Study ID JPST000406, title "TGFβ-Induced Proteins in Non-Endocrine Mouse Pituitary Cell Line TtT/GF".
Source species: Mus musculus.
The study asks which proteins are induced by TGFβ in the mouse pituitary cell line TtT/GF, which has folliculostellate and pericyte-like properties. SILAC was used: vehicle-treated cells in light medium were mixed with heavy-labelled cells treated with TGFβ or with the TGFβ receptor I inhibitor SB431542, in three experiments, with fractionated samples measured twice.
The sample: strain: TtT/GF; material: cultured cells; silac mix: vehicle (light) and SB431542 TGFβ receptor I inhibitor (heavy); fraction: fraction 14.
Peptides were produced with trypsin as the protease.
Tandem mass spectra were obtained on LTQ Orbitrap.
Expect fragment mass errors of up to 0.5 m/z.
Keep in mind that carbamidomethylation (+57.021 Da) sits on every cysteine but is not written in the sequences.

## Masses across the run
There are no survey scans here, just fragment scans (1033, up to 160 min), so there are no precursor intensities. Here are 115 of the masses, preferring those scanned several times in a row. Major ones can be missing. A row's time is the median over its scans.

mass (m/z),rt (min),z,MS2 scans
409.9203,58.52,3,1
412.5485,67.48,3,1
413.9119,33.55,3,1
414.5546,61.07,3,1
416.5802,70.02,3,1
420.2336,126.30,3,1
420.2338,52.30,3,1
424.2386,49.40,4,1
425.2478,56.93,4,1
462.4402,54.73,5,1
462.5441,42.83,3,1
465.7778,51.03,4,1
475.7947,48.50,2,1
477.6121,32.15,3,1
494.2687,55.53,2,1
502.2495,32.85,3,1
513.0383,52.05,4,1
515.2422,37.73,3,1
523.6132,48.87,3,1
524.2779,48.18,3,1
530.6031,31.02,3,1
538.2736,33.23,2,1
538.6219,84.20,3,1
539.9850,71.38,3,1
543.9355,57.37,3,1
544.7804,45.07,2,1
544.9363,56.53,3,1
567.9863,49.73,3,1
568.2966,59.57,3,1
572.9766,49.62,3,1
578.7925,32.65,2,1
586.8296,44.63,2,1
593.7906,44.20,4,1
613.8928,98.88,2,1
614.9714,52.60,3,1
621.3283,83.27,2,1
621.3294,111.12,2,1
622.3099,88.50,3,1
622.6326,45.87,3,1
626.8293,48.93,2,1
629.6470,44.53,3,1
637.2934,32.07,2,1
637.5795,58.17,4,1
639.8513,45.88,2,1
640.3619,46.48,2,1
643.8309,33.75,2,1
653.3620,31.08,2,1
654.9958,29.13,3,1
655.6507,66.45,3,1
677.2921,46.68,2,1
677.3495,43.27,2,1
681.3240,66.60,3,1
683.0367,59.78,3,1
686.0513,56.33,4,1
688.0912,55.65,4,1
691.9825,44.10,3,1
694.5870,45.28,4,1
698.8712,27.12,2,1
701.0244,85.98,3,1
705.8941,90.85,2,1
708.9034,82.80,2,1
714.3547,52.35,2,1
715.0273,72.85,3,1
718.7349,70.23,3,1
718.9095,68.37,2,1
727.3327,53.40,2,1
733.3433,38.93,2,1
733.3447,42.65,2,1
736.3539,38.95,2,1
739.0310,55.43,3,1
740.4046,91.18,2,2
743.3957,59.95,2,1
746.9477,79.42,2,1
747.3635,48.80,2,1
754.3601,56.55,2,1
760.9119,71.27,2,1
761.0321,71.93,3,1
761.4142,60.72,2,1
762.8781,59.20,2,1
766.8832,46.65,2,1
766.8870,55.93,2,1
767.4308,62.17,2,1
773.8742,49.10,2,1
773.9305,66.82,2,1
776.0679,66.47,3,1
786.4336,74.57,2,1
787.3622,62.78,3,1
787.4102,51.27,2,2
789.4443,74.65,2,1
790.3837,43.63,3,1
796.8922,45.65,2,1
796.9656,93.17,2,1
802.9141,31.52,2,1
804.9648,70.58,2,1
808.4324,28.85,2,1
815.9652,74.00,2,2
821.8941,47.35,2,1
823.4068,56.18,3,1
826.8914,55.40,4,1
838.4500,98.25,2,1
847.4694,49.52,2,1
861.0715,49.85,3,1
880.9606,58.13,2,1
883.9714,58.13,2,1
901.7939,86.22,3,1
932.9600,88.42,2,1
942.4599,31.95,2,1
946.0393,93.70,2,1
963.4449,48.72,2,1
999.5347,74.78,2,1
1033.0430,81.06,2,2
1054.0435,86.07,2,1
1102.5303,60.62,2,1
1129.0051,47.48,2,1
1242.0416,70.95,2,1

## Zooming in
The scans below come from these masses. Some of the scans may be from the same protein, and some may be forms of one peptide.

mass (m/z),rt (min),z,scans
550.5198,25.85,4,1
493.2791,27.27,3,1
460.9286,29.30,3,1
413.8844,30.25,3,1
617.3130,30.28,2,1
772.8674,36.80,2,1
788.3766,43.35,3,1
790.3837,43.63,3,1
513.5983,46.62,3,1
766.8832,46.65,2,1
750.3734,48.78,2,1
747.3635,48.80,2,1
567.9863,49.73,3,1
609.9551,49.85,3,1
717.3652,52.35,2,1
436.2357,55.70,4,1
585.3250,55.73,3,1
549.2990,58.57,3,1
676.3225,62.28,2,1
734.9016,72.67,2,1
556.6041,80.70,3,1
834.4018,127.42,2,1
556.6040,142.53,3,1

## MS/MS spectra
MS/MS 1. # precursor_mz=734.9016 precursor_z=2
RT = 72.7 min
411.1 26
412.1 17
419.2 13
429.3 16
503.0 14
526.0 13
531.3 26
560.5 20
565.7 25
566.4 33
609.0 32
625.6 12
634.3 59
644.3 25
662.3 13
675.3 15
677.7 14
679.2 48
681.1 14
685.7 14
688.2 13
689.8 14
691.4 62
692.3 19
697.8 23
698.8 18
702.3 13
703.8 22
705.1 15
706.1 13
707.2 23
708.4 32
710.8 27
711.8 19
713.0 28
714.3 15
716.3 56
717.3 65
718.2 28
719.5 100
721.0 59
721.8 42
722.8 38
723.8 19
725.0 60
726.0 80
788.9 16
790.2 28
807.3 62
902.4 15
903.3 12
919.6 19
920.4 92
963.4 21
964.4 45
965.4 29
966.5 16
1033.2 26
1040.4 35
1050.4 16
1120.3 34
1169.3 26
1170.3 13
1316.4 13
Peptide matches:
#1 SNFSILQLHEFK[Label:13C(6)]	0.99
Source protein: Syndetin (Vps50, Q8CI71)
Peak identities:
* 411.1 = y3-H2O
* 634.3 = y10++
* 644.3 = b6-H2O
* 662.3 = b6
* 679.2 = y5
* 691.4 = y11++
* 726.0 = precursor-H2O++
* 790.2 = b7
* 807.3 = y6
* 920.4 = y7
* 1040.4 = b9
* 1169.3 = b10
* 1170.3 = b10 isotope
* 1316.4 = b11

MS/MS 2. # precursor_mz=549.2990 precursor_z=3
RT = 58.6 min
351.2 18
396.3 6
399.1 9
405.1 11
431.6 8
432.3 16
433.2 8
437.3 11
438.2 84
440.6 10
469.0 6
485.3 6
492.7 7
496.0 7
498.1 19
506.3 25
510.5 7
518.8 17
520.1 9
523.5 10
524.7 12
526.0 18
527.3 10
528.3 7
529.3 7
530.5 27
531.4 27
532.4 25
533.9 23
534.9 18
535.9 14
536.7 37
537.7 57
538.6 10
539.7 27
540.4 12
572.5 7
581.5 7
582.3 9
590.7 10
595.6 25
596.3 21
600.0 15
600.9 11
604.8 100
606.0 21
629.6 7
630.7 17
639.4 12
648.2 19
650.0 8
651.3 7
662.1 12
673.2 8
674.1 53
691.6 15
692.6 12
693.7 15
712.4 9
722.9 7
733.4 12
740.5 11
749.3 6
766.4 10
Peptide matches:
#1 TPLHAAAFADNVSGLR[Label:13C(6)]	0.99
Source protein: Serine/threonine-protein phosphatase 6 regulatory ankyrin repeat subunit C (Ankrd52, Q8BTI7)
Peak identities:
* 351.2 = y3
* 405.1 = b8++
* 438.2 = y4
* 492.7 = y9++
* 604.8 = b12++
* 651.3 = y6
* 733.4 = b15++
* 749.3 = y7-NH3
* 766.4 = y7

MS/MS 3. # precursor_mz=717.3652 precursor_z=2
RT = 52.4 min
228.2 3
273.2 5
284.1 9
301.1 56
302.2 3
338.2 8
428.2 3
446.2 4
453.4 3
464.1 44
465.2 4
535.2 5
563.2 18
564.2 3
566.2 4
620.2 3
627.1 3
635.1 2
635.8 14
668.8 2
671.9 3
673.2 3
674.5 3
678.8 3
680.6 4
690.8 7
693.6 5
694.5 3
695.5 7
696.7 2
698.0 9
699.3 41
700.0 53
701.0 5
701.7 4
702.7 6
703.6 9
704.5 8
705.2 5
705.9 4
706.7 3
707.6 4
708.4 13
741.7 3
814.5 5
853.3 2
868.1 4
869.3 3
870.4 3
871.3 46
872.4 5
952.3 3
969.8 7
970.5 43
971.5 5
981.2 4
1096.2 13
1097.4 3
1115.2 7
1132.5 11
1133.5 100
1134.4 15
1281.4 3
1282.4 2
Peptide matches:
#1 YHYVGTFLDGQK[Label:13C(6)]	0.99
Source protein: Peptidyl-prolyl cis-trans isomerase FKBP9 (Fkbp9, Q9Z247)
Peak identities:
* 301.1 = b2
* 338.2 = y3
* 446.2 = b3-H2O
* 464.1 = b3
* 465.2 = b3 isotope
* 535.2 = a4
* 563.2 = b4
* 564.2 = b4 isotope
* 566.2 = y5
* 620.2 = b5
* 635.8 = y11++
* 708.4 = precursor-H2O++
* 853.3 = y8-H2O
* 871.3 = y8
* 872.4 = y8 isotope
* 970.5 = y9
* 971.5 = y9 isotope
* 1133.5 = y10
* 1134.4 = y10 isotope

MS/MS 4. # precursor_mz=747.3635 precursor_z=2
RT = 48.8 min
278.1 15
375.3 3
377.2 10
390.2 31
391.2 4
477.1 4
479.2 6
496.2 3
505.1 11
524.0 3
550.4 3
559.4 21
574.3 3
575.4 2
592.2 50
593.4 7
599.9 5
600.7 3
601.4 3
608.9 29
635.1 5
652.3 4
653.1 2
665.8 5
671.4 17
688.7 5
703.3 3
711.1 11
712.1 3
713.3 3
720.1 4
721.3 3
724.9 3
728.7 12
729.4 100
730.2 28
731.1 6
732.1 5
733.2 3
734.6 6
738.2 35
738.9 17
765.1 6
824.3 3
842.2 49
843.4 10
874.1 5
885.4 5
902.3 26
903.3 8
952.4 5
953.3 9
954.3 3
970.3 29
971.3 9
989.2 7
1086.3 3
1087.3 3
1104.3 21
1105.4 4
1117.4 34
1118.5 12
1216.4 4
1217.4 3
Peptide matches:
#1 YNVFQIHSDSQR	0.99
Source protein: SEC24 homolog D, COPII coat complex component (Sec24d, Q6NXL1)
Peak identities:
* 278.1 = b2
* 377.2 = b3
* 390.2 = y3
* 391.2 = y3 isotope
* 496.2 = a4
* 505.1 = y4
* 524.0 = b4
* 559.4 = y9++
* 574.3 = y5-H2O
* 592.2 = y5
* 593.4 = y5 isotope
* 608.9 = y10++
* 635.1 = b5-NH3
* 652.3 = b5
* 665.8 = y11++
* 711.1 = y6-H2O
* 729.4 = y6
* 730.2 = y6 isotope
* 738.2 = precursor-H2O++
* 765.1 = b6
* 824.3 = y7-H2O
* 842.2 = y7
* 843.4 = y7 isotope
* 885.4 = b7-NH3
* 902.3 = b7
* 903.3 = b7 isotope
* 952.4 = y8-H2O
* 953.3 = y8-NH3
* 954.3 = y8-NH3 isotope
* 970.3 = y8
* 989.2 = b8
* 1086.3 = b9-H2O
* 1087.3 = b9-NH3
* 1104.3 = b9
* 1105.4 = b9 isotope
* 1117.4 = y9
* 1118.5 = y9 isotope
* 1216.4 = y10
* 1217.4 = y10 isotope

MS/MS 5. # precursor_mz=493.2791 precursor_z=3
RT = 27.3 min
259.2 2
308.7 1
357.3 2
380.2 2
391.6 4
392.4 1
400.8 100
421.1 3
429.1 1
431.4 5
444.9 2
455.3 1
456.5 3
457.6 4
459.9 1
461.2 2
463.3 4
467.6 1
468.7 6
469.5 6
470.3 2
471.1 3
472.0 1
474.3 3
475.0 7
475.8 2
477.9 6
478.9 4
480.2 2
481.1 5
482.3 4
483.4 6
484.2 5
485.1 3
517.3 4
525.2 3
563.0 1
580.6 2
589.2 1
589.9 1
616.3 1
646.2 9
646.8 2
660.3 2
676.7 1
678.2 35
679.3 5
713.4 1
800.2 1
Peptide matches:
#1 SVLEK[Label:13C(6)]DPSVHQAR[Label:13C(6)]	0.99
Source protein: Tetratricopeptide repeat protein 1 (Ttc1, Q91Z38)
Peak identities:
* 400.8 = y7++
* 517.3 = y4
* 646.2 = y11++
* 678.2 = b6
* 679.3 = b6 isotope

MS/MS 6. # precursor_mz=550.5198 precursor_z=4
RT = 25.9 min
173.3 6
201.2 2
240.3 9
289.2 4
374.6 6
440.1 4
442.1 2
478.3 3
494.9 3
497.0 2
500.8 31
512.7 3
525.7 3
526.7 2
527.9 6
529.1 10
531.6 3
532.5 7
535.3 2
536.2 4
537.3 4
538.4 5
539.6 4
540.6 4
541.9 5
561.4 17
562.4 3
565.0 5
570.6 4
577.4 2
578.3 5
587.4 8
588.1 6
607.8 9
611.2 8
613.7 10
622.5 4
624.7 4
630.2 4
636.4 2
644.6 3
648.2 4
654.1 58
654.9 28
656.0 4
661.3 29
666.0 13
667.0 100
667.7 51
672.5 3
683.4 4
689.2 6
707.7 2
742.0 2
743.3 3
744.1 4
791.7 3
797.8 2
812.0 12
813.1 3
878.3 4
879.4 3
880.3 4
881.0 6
Peptide matches:
#1 SICEQVSHHPPAAAHHAESK[Label:13C(6)]	0.99
Source protein: Oxysterol-binding protein 1 (Osbp, Q3B7Z2)
Peak identities:
* 201.2 = b2
* 240.3 = y2
* 440.1 = y4
* 561.4 = y11++
* 577.4 = y5
* 587.4 = b16+++
* 607.8 = y17-H2O+++
* 613.7 = y17+++
* 654.1 = b18+++
* 661.3 = y18-H2O+++ or y18-NH3+++
* 667.0 = y18+++
* 742.0 = y14++
* 812.0 = b15++

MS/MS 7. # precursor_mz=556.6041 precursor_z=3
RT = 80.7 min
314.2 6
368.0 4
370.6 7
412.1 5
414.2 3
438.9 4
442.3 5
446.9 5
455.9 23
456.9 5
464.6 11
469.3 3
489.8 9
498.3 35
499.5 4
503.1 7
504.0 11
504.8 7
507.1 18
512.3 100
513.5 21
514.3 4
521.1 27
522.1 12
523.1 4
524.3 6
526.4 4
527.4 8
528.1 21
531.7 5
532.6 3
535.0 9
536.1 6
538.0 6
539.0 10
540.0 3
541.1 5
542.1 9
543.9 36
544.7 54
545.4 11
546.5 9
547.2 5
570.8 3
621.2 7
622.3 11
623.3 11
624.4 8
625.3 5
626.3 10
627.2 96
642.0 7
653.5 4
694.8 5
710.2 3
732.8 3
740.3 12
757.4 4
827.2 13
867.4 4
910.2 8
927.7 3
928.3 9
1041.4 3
Peptide matches:
#1 TYM[Oxidation]DVMREQHLTK	0.85
#2 something unlisted	0.15
Source protein: Splicing factor 3B subunit 1 (Sf3b1, Q99NB9)
Peak identities:
* 412.1 = b3
* 498.3 = y4
* 499.5 = y4 isotope
* 527.4 = b4
* 626.3 = y5 or b5
* 757.4 = b6

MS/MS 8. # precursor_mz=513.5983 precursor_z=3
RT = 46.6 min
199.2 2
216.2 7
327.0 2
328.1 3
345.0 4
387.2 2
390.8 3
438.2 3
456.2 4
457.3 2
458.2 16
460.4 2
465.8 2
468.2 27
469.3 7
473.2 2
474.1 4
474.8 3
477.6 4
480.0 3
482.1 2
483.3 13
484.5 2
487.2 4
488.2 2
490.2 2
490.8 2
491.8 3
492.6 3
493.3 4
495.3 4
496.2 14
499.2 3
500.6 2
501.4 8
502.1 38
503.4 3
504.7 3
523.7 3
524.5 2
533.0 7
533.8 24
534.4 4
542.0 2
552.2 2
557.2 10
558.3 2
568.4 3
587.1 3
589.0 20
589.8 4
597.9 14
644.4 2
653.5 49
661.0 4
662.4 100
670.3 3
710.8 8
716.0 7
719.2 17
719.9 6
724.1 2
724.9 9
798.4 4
Peptide matches:
#1 TNEQMHQLVAAYK[Label:13C(6)]	0.99
Source protein: Annexin A6 (Anxa6, P14824)
Peak identities:
* 216.2 = b2
* 345.0 = b3
* 387.2 = y3
* 458.2 = y4
* 468.2 = y8++
* 473.2 = b4
* 533.8 = y9++
* 557.2 = y5
* 558.3 = y5 isotope
* 597.9 = y10++
* 662.4 = y11++
* 670.3 = y6
* 719.2 = y12++
* 798.4 = y7

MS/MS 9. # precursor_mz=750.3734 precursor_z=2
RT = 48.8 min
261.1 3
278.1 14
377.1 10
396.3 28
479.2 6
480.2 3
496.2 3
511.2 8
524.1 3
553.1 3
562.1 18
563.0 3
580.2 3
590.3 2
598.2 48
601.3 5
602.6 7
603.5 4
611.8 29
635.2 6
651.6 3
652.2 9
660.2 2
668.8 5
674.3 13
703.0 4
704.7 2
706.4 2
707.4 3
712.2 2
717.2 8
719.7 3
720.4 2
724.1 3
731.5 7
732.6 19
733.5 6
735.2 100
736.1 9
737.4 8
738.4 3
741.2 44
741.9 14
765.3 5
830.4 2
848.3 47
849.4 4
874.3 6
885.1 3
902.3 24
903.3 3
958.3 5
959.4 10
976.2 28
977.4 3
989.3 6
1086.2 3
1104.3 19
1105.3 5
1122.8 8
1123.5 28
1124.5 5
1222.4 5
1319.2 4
Against scan 4, this peptide measures about 6.02 Da heavier. The peaks in common include that scan's b2, b3, b4, b5, b6, b7, b8 and b9. Shifted by that mass: that scan's y3 to 396.3, y4 to 511.2, y5 to 598.2, y6 to 735.2, y7 to 848.3.
Peptide matches:
#1 YNVFQIHSDSQR[Label:13C(6)]	0.99
Source protein: SEC24 homolog D, COPII coat complex component (Sec24d, Q6NXL1)
Peak identities:
* 261.1 = b2-NH3
* 278.1 = b2
* 377.1 = b3
* 396.3 = y3
* 496.2 = a4
* 511.2 = y4
* 524.1 = b4
* 562.1 = y9++
* 580.2 = y5-H2O
* 598.2 = y5
* 611.8 = y10++
* 635.2 = b5-NH3
* 652.2 = b5
* 668.8 = y11++
* 717.2 = y6-H2O
* 735.2 = y6
* 736.1 = y6 isotope
* 741.2 = precursor-H2O++
* 765.3 = b6
* 830.4 = y7-H2O
* 848.3 = y7
* 849.4 = y7 isotope
* 902.3 = b7
* 903.3 = b7 isotope
* 958.3 = y8-H2O
* 959.4 = y8-NH3
* 976.2 = y8
* 977.4 = y8 isotope
* 989.3 = b8
* 1104.3 = b9
* 1105.3 = b9 isotope
* 1123.5 = y9
* 1124.5 = y9 isotope
* 1222.4 = y10

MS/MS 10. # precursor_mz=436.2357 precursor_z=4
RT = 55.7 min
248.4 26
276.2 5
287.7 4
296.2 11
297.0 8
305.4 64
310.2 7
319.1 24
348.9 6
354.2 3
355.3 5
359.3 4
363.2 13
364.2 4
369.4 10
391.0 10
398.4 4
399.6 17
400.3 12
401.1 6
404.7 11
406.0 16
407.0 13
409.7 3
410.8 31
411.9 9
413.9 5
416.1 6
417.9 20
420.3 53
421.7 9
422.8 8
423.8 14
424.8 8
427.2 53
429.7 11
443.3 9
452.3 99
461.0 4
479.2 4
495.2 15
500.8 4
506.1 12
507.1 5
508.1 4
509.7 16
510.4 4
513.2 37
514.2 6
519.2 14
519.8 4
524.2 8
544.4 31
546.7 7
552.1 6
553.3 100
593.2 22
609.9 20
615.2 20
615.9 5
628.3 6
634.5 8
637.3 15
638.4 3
Peptide matches:
#1 SVHSLISDFKDPPTAK	0.99
Source protein: Syntaxin-binding protein 1 (Stxbp1, O08599)
Peak identities:
* 319.1 = y3
* 410.8 = b11+++ or b4
* 416.1 = y4
* 420.3 = b8++
* 452.3 = y8++
* 495.2 = y5-H2O
* 506.1 = b5-H2O
* 507.1 = b5-H2O isotope
* 509.7 = y9++
* 513.2 = y5
* 514.2 = y5 isotope
* 524.2 = b5
* 553.3 = y10++
* 609.9 = y11++
* 615.2 = b11++
* 628.3 = y6
* 637.3 = b6
* 638.4 = b6 isotope

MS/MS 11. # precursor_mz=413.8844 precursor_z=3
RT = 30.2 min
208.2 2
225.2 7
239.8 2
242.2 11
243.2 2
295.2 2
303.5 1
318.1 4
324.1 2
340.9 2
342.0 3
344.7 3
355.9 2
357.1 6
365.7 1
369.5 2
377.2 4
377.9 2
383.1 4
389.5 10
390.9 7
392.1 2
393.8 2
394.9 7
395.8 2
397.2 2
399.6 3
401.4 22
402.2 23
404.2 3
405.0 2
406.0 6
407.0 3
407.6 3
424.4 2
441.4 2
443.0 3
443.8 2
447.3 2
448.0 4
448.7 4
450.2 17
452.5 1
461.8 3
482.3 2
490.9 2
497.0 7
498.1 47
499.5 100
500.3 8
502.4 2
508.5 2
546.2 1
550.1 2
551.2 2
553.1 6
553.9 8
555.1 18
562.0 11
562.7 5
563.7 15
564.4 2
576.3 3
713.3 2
Peptide matches:
#1 IQVWHEEHR[Label:13C(6)]	0.99
Source protein: Moesin (Msn, P26041)
Peak identities:
* 242.2 = b2
* 318.1 = y2
* 450.2 = y6++
* 499.5 = y7++
* 563.7 = y8++
* 576.3 = y4
* 713.3 = y5

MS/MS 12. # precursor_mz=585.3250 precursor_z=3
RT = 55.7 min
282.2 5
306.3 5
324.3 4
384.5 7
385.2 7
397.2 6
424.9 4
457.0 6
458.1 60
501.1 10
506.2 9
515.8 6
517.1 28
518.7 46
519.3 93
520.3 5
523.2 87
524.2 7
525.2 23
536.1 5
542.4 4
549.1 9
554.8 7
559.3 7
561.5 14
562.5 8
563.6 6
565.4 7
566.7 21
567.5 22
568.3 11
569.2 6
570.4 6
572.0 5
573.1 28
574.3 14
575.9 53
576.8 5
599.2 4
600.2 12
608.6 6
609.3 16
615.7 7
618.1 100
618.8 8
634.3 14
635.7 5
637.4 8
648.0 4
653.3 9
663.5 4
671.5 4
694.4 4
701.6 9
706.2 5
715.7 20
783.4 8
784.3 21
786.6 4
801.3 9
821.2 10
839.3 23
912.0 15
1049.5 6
Against scan 10, this peptide measures about 12.04 Da heavier. Shared peaks include that scan's b6. Moved by the same mass, divided by the ion's charge: that scan's y8++ to 458.1, y9++ to 515.8, y10++ to 559.3, y11++ to 615.7.
Peptide matches:
#1 SVHSLISDFK[Label:13C(6)]DPPTAK[Label:13C(6)]	0.99
Source protein: Syntaxin-binding protein 1 (Stxbp1, O08599)
Peak identities:
* 324.3 = b3
* 458.1 = y8++
* 506.2 = b5-H2O
* 515.8 = y9++
* 519.3 = y5
* 520.3 = y5 isotope
* 523.2 = y14+++
* 559.3 = y10++
* 609.3 = b11-H2O++ or a6
* 615.7 = y11++
* 618.1 = b11++
* 634.3 = y6
* 637.4 = b6
* 715.7 = b13++ or y13++
* 784.3 = y14++
* 801.3 = b15++
* 839.3 = b8

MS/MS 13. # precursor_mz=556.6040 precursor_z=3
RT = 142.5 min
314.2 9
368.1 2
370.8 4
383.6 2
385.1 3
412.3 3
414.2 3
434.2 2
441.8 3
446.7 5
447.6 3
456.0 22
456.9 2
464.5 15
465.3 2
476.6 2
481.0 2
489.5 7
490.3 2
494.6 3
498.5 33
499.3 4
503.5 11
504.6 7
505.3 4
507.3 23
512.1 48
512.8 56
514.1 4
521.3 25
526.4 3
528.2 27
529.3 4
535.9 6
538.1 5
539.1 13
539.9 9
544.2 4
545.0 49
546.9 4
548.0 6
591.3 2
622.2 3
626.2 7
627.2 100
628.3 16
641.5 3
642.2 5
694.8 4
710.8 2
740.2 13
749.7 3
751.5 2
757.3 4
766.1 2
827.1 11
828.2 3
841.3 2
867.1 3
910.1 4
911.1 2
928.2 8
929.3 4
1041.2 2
Peptide matches:
#1 TYM[Oxidation]DVMREQHLTK	0.85
#2 something unlisted	0.15
Source protein: Splicing factor 3B subunit 1 (Sf3b1, Q99NB9)
Peak identities:
* 456.0 = y7++
* 498.5 = y4
* 499.3 = y4 isotope
* 512.8 = b8-H2O++ or y8-H2O++
* 757.3 = b6

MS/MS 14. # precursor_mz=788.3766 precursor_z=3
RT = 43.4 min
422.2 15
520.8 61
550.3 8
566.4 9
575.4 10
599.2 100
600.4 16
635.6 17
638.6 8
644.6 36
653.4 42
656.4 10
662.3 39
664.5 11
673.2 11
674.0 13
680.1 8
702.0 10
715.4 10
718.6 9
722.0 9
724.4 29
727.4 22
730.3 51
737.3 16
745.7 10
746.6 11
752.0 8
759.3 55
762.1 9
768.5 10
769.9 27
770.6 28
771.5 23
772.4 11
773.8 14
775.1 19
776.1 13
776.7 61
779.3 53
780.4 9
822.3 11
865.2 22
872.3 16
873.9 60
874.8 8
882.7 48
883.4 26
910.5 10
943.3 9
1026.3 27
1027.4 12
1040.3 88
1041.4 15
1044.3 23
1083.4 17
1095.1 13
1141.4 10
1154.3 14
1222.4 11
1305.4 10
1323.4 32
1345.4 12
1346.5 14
Peptide matches:
#1 SSPVNNHSSPSQTPALCPPETR	0.99
Source protein: Centrosomal protein of 170 kDa (Cep170, Q6A065)
Peak identities:
* 520.8 = y9++
* 599.2 = y5 or b6
* 635.6 = y11++
* 653.4 = b13-H2O++
* 662.3 = b13++
* 727.4 = y13++
* 730.3 = y20+++
* 737.3 = b15-H2O++
* 746.6 = b15++
* 759.3 = y6
* 872.3 = y7
* 873.9 = b17-H2O++ or y16-H2O++
* 882.7 = b17++ or y16++
* 910.5 = b9
* 943.3 = y8
* 1040.3 = y9
* 1041.4 = y9 isotope
* 1044.3 = b20++
* 1095.1 = y20++ or b21++
* 1141.4 = y10
* 1222.4 = b12
* 1323.4 = b13

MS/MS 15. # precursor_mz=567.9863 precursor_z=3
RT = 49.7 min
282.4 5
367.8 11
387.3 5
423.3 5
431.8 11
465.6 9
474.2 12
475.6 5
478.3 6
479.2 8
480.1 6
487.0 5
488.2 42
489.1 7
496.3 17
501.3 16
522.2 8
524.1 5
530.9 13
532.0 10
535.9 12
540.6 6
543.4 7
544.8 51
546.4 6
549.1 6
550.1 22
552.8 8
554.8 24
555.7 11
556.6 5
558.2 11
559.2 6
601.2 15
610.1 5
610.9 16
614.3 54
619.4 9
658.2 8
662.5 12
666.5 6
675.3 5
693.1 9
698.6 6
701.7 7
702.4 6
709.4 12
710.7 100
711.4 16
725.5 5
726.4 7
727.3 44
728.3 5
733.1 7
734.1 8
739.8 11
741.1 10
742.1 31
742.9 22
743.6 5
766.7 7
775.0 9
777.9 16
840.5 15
Peptide matches:
#1 FK[Label:13C(6)]AEHDQLLLNYAK[Label:13C(6)]	0.99
Source protein: Lamin-B1 (Lmnb1, P14733)
Peak identities:
* 367.8 = b6++
* 387.3 = y3
* 431.8 = b7++
* 488.2 = b8++
* 501.3 = y4
* 535.9 = b9-H2O++
* 544.8 = b9++
* 601.2 = b5-H2O or b10++
* 610.9 = y10++
* 614.3 = y5
* 619.4 = b5
* 658.2 = b11++
* 675.3 = y11++
* 709.4 = y6-H2O
* 710.7 = y12++
* 727.3 = y6
* 728.3 = y6 isotope
* 739.8 = b12++
* 777.9 = y13++
* 840.5 = y7

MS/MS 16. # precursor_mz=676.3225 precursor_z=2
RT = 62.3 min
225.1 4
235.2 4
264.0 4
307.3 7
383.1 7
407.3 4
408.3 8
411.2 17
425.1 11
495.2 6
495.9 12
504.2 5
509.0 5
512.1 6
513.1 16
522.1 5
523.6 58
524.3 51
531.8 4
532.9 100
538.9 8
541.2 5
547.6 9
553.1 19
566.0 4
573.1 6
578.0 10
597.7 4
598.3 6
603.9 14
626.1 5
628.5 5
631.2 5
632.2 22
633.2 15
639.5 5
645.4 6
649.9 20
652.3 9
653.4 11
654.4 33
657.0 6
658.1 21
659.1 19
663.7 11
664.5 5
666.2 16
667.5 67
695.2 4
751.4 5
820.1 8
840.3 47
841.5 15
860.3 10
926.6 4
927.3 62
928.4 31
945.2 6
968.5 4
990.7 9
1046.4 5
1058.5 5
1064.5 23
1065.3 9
Peptide matches:
#1 TWHSWMDNIR[Label:13C(6)]	0.99
Source protein: Valine--tRNA ligase (Vars1, Q9Z1Q9)
Peak identities:
* 408.3 = y3
* 425.1 = b3
* 512.1 = b4
* 523.6 = y4 or y8-H2O++
* 532.9 = y8++
* 654.4 = y5
* 667.5 = precursor-H2O++
* 840.3 = y6
* 841.5 = y6 isotope
* 927.3 = y7
* 928.4 = y7 isotope
* 1046.4 = y8-H2O
* 1058.5 = b8
* 1064.5 = y8
* 1065.3 = y8 isotope

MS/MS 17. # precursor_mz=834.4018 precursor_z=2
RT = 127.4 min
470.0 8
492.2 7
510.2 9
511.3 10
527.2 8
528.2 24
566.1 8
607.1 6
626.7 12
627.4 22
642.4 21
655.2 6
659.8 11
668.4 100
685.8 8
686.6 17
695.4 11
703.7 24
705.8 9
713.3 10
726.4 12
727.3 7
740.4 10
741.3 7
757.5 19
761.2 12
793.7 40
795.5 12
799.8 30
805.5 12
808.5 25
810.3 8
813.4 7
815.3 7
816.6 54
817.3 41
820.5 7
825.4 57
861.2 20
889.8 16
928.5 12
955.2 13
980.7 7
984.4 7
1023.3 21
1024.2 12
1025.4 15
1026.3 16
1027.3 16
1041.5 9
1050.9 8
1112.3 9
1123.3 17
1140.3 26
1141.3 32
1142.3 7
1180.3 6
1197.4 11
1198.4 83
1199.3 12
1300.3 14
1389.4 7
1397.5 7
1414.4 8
Peptide matches:
#1 TYM[Oxidation]DVMREQHLTK	0.85
#2 something unlisted	0.15
Source protein: Splicing factor 3B subunit 1 (Sf3b1, Q99NB9)
Peak identities:
* 527.2 = b4
* 825.4 = precursor-H2O++
* 1025.4 = b8-NH3
* 1141.3 = y9
* 1142.3 = y9 isotope

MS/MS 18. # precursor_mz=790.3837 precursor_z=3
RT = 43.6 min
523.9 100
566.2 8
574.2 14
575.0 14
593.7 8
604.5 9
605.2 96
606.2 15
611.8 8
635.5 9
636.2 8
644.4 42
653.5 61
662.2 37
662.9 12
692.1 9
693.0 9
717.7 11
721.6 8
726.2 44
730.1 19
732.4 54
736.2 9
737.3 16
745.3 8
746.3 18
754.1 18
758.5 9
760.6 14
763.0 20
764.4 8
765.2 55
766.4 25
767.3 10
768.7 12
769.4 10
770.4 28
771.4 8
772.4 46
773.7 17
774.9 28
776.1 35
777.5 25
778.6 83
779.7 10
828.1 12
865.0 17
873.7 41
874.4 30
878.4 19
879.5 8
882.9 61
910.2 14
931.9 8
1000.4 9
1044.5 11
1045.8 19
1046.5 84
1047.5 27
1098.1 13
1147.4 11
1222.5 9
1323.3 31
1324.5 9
Against scan 14, the neutral mass is about 6.02 Da heavier. The peaks in common include scan 14's b12, b13++, b15++ and b20++. Shifted by that mass, divided by the ion's charge: that scan's y6 to 765.2, y7 to 878.4, y9 to 1046.5, y9++ to 523.9, y10 to 1147.4.
Peptide matches:
#1 SSPVNNHSSPSQTPALCPPETR[Label:13C(6)]	0.99
Source protein: Centrosomal protein of 170 kDa (Cep170, Q6A065)
Peak identities:
* 523.9 = y9++
* 574.2 = y10++
* 605.2 = y5
* 606.2 = y5 isotope
* 611.8 = b12++
* 653.5 = b13-H2O++
* 662.2 = b13++
* 732.4 = y20+++
* 736.2 = b7
* 737.3 = b15-H2O++
* 746.3 = b15++
* 765.2 = y6
* 766.4 = y6 isotope
* 773.7 = y14++
* 878.4 = y7
* 879.5 = y7 isotope
* 882.9 = b17++
* 931.9 = b18++
* 1000.4 = y18++
* 1044.5 = b20++
* 1046.5 = y9
* 1047.5 = y9 isotope
* 1098.1 = y20++
* 1147.4 = y10
* 1222.5 = b12

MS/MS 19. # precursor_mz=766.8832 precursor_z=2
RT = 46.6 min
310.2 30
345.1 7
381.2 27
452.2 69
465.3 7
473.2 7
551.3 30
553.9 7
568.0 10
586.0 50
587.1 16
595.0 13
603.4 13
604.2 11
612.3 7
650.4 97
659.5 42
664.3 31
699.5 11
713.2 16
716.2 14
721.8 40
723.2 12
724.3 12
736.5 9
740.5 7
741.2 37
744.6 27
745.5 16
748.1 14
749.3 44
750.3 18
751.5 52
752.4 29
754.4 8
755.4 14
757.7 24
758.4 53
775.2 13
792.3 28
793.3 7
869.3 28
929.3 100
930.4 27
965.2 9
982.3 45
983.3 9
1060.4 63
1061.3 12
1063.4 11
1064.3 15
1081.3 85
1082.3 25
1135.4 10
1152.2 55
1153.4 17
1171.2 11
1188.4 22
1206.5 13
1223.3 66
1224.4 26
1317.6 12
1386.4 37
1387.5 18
Compared with scan 8, the neutral mass is about 6.02 Da lighter. The peaks in common include that scan's b3 and b4. Shifted by that mass: that scan's y3 to 381.2, y4 to 452.2, y5 to 551.3, y6 to 664.3, y7 to 792.3.
Peptide matches:
#1 TNEQMHQLVAAYK	0.99
Source protein: Annexin A6 (Anxa6, P14824)
Peak identities:
* 310.2 = y2
* 345.1 = b3
* 381.2 = y3
* 452.2 = y4
* 465.3 = y8++
* 473.2 = b4
* 551.3 = y5
* 586.0 = b5-H2O
* 595.0 = y10++
* 612.3 = b11++
* 659.5 = y11++
* 664.3 = y6
* 713.2 = a6
* 716.2 = y12++
* 723.2 = b6-H2O
* 741.2 = b6
* 757.7 = precursor-H2O++
* 775.2 = y7-NH3
* 792.3 = y7
* 793.3 = y7 isotope
* 869.3 = b7
* 929.3 = y8
* 930.4 = y8 isotope
* 965.2 = b8-NH3
* 982.3 = b8
* 983.3 = b8 isotope
* 1060.4 = y9
* 1061.3 = y9 isotope
* 1063.4 = b9-H2O
* 1064.3 = b9-NH3
* 1081.3 = b9
* 1082.3 = b9 isotope
* 1135.4 = b10-NH3
* 1152.2 = b10
* 1188.4 = y10
* 1206.5 = b11-NH3
* 1223.3 = b11
* 1224.4 = b11 isotope
* 1317.6 = y11
* 1386.4 = b12
* 1387.5 = b12 isotope

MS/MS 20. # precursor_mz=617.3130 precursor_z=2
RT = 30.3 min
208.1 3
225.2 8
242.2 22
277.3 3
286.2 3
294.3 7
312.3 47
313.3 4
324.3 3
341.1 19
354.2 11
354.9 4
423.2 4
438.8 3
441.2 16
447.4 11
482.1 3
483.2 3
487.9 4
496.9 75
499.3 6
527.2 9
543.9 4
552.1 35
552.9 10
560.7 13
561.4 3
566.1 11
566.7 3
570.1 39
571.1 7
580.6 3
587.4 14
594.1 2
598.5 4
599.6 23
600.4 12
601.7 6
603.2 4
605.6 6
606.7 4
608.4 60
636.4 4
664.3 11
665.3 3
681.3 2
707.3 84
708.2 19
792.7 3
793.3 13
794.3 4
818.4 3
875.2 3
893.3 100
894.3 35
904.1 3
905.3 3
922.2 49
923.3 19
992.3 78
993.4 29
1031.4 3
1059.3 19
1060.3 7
Relative to scan 11, this peptide measures about 6.02 Da lighter. Shared peaks include scan 11's b2. Moved by the same mass, divided by the ion's charge: scan 11's y2 to 312.3, y4 to 570.1, y5 to 707.3, y6++ to 447.4, y7++ to 496.9.
Peptide matches:
#1 IQVWHEEHR	0.99
Source protein: Moesin (Msn, P26041)
Peak identities:
* 225.2 = b2-NH3
* 242.2 = b2
* 312.3 = y2
* 341.1 = b3
* 354.2 = y5++
* 423.2 = y3-H2O
* 441.2 = y3
* 447.4 = y6++
* 496.9 = y7++
* 499.3 = a4
* 527.2 = b4
* 560.7 = y8++
* 570.1 = y4
* 571.1 = y4 isotope
* 608.4 = precursor-H2O++
* 664.3 = b5
* 665.3 = b5 isotope
* 707.3 = y5
* 708.2 = y5 isotope
* 793.3 = b6
* 794.3 = b6 isotope
* 875.2 = y6-H2O
* 893.3 = y6
* 894.3 = y6 isotope
* 922.2 = b7
* 923.3 = b7 isotope
* 992.3 = y7
* 993.4 = y7 isotope
* 1031.4 = a8
* 1059.3 = b8
* 1060.3 = b8 isotope

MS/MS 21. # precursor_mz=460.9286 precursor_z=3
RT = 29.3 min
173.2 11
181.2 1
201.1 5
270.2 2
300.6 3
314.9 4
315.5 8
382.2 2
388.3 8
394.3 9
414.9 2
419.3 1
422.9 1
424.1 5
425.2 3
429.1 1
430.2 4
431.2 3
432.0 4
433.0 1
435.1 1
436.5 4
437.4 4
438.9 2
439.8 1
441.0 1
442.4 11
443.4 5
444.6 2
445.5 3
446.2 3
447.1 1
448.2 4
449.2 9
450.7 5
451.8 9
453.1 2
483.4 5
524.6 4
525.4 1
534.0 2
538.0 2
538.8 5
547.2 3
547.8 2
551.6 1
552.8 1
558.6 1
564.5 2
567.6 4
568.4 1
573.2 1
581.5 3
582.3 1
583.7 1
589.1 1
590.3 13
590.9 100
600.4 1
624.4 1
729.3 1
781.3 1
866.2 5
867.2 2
Peptide matches:
#1 SLSQHVEAVDK[Label:13C(6)]R[Label:13C(6)]	0.99
Source protein: Cerebellar degeneration-related protein 2-like (Cdr2l, A2A6T1)
Peak identities:
* 173.2 = a2
* 201.1 = b2
* 315.5 = y2
* 394.3 = y10+++
* 414.9 = y7++
* 430.2 = y3
* 483.4 = y8++
* 534.0 = b10++
* 590.9 = y10++

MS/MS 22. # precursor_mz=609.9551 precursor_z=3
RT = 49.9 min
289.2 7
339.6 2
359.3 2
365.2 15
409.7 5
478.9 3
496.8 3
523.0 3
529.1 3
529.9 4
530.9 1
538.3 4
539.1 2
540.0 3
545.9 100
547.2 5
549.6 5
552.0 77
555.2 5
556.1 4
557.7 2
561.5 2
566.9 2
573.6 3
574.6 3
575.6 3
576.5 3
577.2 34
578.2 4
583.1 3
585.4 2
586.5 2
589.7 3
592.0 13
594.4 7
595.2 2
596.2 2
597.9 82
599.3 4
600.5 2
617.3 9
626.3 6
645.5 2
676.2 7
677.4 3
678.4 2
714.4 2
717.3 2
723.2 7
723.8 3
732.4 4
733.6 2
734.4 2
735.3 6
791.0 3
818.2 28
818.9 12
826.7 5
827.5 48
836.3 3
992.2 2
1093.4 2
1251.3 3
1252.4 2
Peptide matches:
#1 SSPCIHYFTGTPDPSR[Label:13C(6)]	0.90
Source protein: Secernin-1 (Scrn1, Q9CZC8)
Peak identities:
* 289.2 = y5++
* 365.2 = y3
* 496.8 = b8++
* 547.2 = b9++
* 552.0 = y14+++
* 577.2 = y5
* 578.2 = y5 isotope
* 617.3 = b11-H2O++
* 626.3 = b11++
* 717.3 = y7-H2O
* 732.4 = b13++
* 735.3 = y7
* 818.2 = y14-H2O++ or y8-H2O
* 827.5 = y14++
* 836.3 = y8
* 1093.4 = b9

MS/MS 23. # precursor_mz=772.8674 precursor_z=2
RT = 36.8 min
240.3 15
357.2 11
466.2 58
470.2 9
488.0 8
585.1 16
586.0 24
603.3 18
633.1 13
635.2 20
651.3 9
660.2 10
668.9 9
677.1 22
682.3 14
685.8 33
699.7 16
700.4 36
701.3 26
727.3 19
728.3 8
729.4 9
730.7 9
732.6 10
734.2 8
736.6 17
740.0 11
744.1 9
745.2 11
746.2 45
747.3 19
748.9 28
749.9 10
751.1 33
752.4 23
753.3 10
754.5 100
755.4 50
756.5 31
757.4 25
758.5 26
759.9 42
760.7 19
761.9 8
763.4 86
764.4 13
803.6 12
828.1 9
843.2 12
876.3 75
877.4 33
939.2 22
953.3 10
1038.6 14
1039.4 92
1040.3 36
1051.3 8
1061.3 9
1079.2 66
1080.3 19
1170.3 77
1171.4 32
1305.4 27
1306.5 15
Peptide matches:
#1 SSTVMYICHPESK[Label:13C(6)]	0.99
Source protein: Endoplasmic reticulum lectin 1 (Erlec1, Q8VEH8)
Peak identities:
* 240.3 = y2
* 357.2 = b4-H2O
* 466.2 = y4
* 488.0 = b5-H2O
* 603.3 = y5
* 635.2 = y10++
* 651.3 = b6-H2O
* 685.8 = y11++
* 729.4 = y12++
* 745.2 = y6-H2O
* 763.4 = y6
* 764.4 = y6 isotope
* 876.3 = y7
* 877.4 = y7 isotope
* 1039.4 = y8
* 1040.3 = y8 isotope
* 1061.3 = b9-H2O
* 1079.2 = b9
* 1080.3 = b9 isotope
* 1170.3 = y9
* 1171.4 = y9 isotope
* 1305.4 = b11
* 1306.5 = b11 isotope

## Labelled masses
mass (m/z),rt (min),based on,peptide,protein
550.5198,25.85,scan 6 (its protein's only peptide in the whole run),SICEQVSHHPPAAAHHAESK[Label:13C(6)],Osbp (rests on one peptide)
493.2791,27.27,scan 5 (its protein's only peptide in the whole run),SVLEK[Label:13C(6)]DPSVHQAR[Label:13C(6)],Ttc1 (rests on one peptide)
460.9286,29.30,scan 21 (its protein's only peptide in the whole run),SLSQHVEAVDK[Label:13C(6)]R[Label:13C(6)],Cdr2l (rests on one peptide)
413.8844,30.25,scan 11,IQVWHEEHR[Label:13C(6)],Msn
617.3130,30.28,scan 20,IQVWHEEHR,Msn
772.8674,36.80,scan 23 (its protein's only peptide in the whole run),SSTVMYICHPESK[Label:13C(6)],Erlec1 (rests on one peptide)
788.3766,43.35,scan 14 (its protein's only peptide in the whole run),SSPVNNHSSPSQTPALCPPETR,Cep170 (rests on one peptide)
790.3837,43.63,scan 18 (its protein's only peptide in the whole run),SSPVNNHSSPSQTPALCPPETR[Label:13C(6)],Cep170 (rests on one peptide)
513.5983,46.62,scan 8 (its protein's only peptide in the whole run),TNEQMHQLVAAYK[Label:13C(6)],Anxa6 (rests on one peptide)
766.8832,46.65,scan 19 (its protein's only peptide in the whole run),TNEQMHQLVAAYK,Anxa6 (rests on one peptide)
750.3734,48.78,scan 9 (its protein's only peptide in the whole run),YNVFQIHSDSQR[Label:13C(6)],Sec24d (rests on one peptide)
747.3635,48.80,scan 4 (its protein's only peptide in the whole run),YNVFQIHSDSQR,Sec24d (rests on one peptide)
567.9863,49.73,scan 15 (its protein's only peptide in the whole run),FK[Label:13C(6)]AEHDQLLLNYAK[Label:13C(6)],Lmnb1 (rests on one peptide)
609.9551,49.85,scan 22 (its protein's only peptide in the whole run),SSPCIHYFTGTPDPSR[Label:13C(6)],Scrn1 (rests on one peptide)
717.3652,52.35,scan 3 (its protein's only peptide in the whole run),YHYVGTFLDGQK[Label:13C(6)],Fkbp9 (rests on one peptide)
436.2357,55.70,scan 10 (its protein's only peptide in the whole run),SVHSLISDFKDPPTAK,Stxbp1 (rests on one peptide)
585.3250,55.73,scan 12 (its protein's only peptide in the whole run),SVHSLISDFK[Label:13C(6)]DPPTAK[Label:13C(6)],Stxbp1 (rests on one peptide)
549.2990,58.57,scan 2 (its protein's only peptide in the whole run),TPLHAAAFADNVSGLR[Label:13C(6)],Ankrd52 (rests on one peptide)
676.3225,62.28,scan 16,TWHSWMDNIR[Label:13C(6)],Vars1
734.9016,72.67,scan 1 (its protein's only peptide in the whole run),SNFSILQLHEFK[Label:13C(6)],Vps50 (rests on one peptide)
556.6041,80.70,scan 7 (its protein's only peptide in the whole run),TYM[Oxidation]DVMREQHLTK,Sf3b1 (rests on one peptide)
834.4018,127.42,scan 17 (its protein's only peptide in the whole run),TYM[Oxidation]DVMREQHLTK,Sf3b1 (rests on one peptide)
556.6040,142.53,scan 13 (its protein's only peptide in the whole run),TYM[Oxidation]DVMREQHLTK,Sf3b1 (rests on one peptide)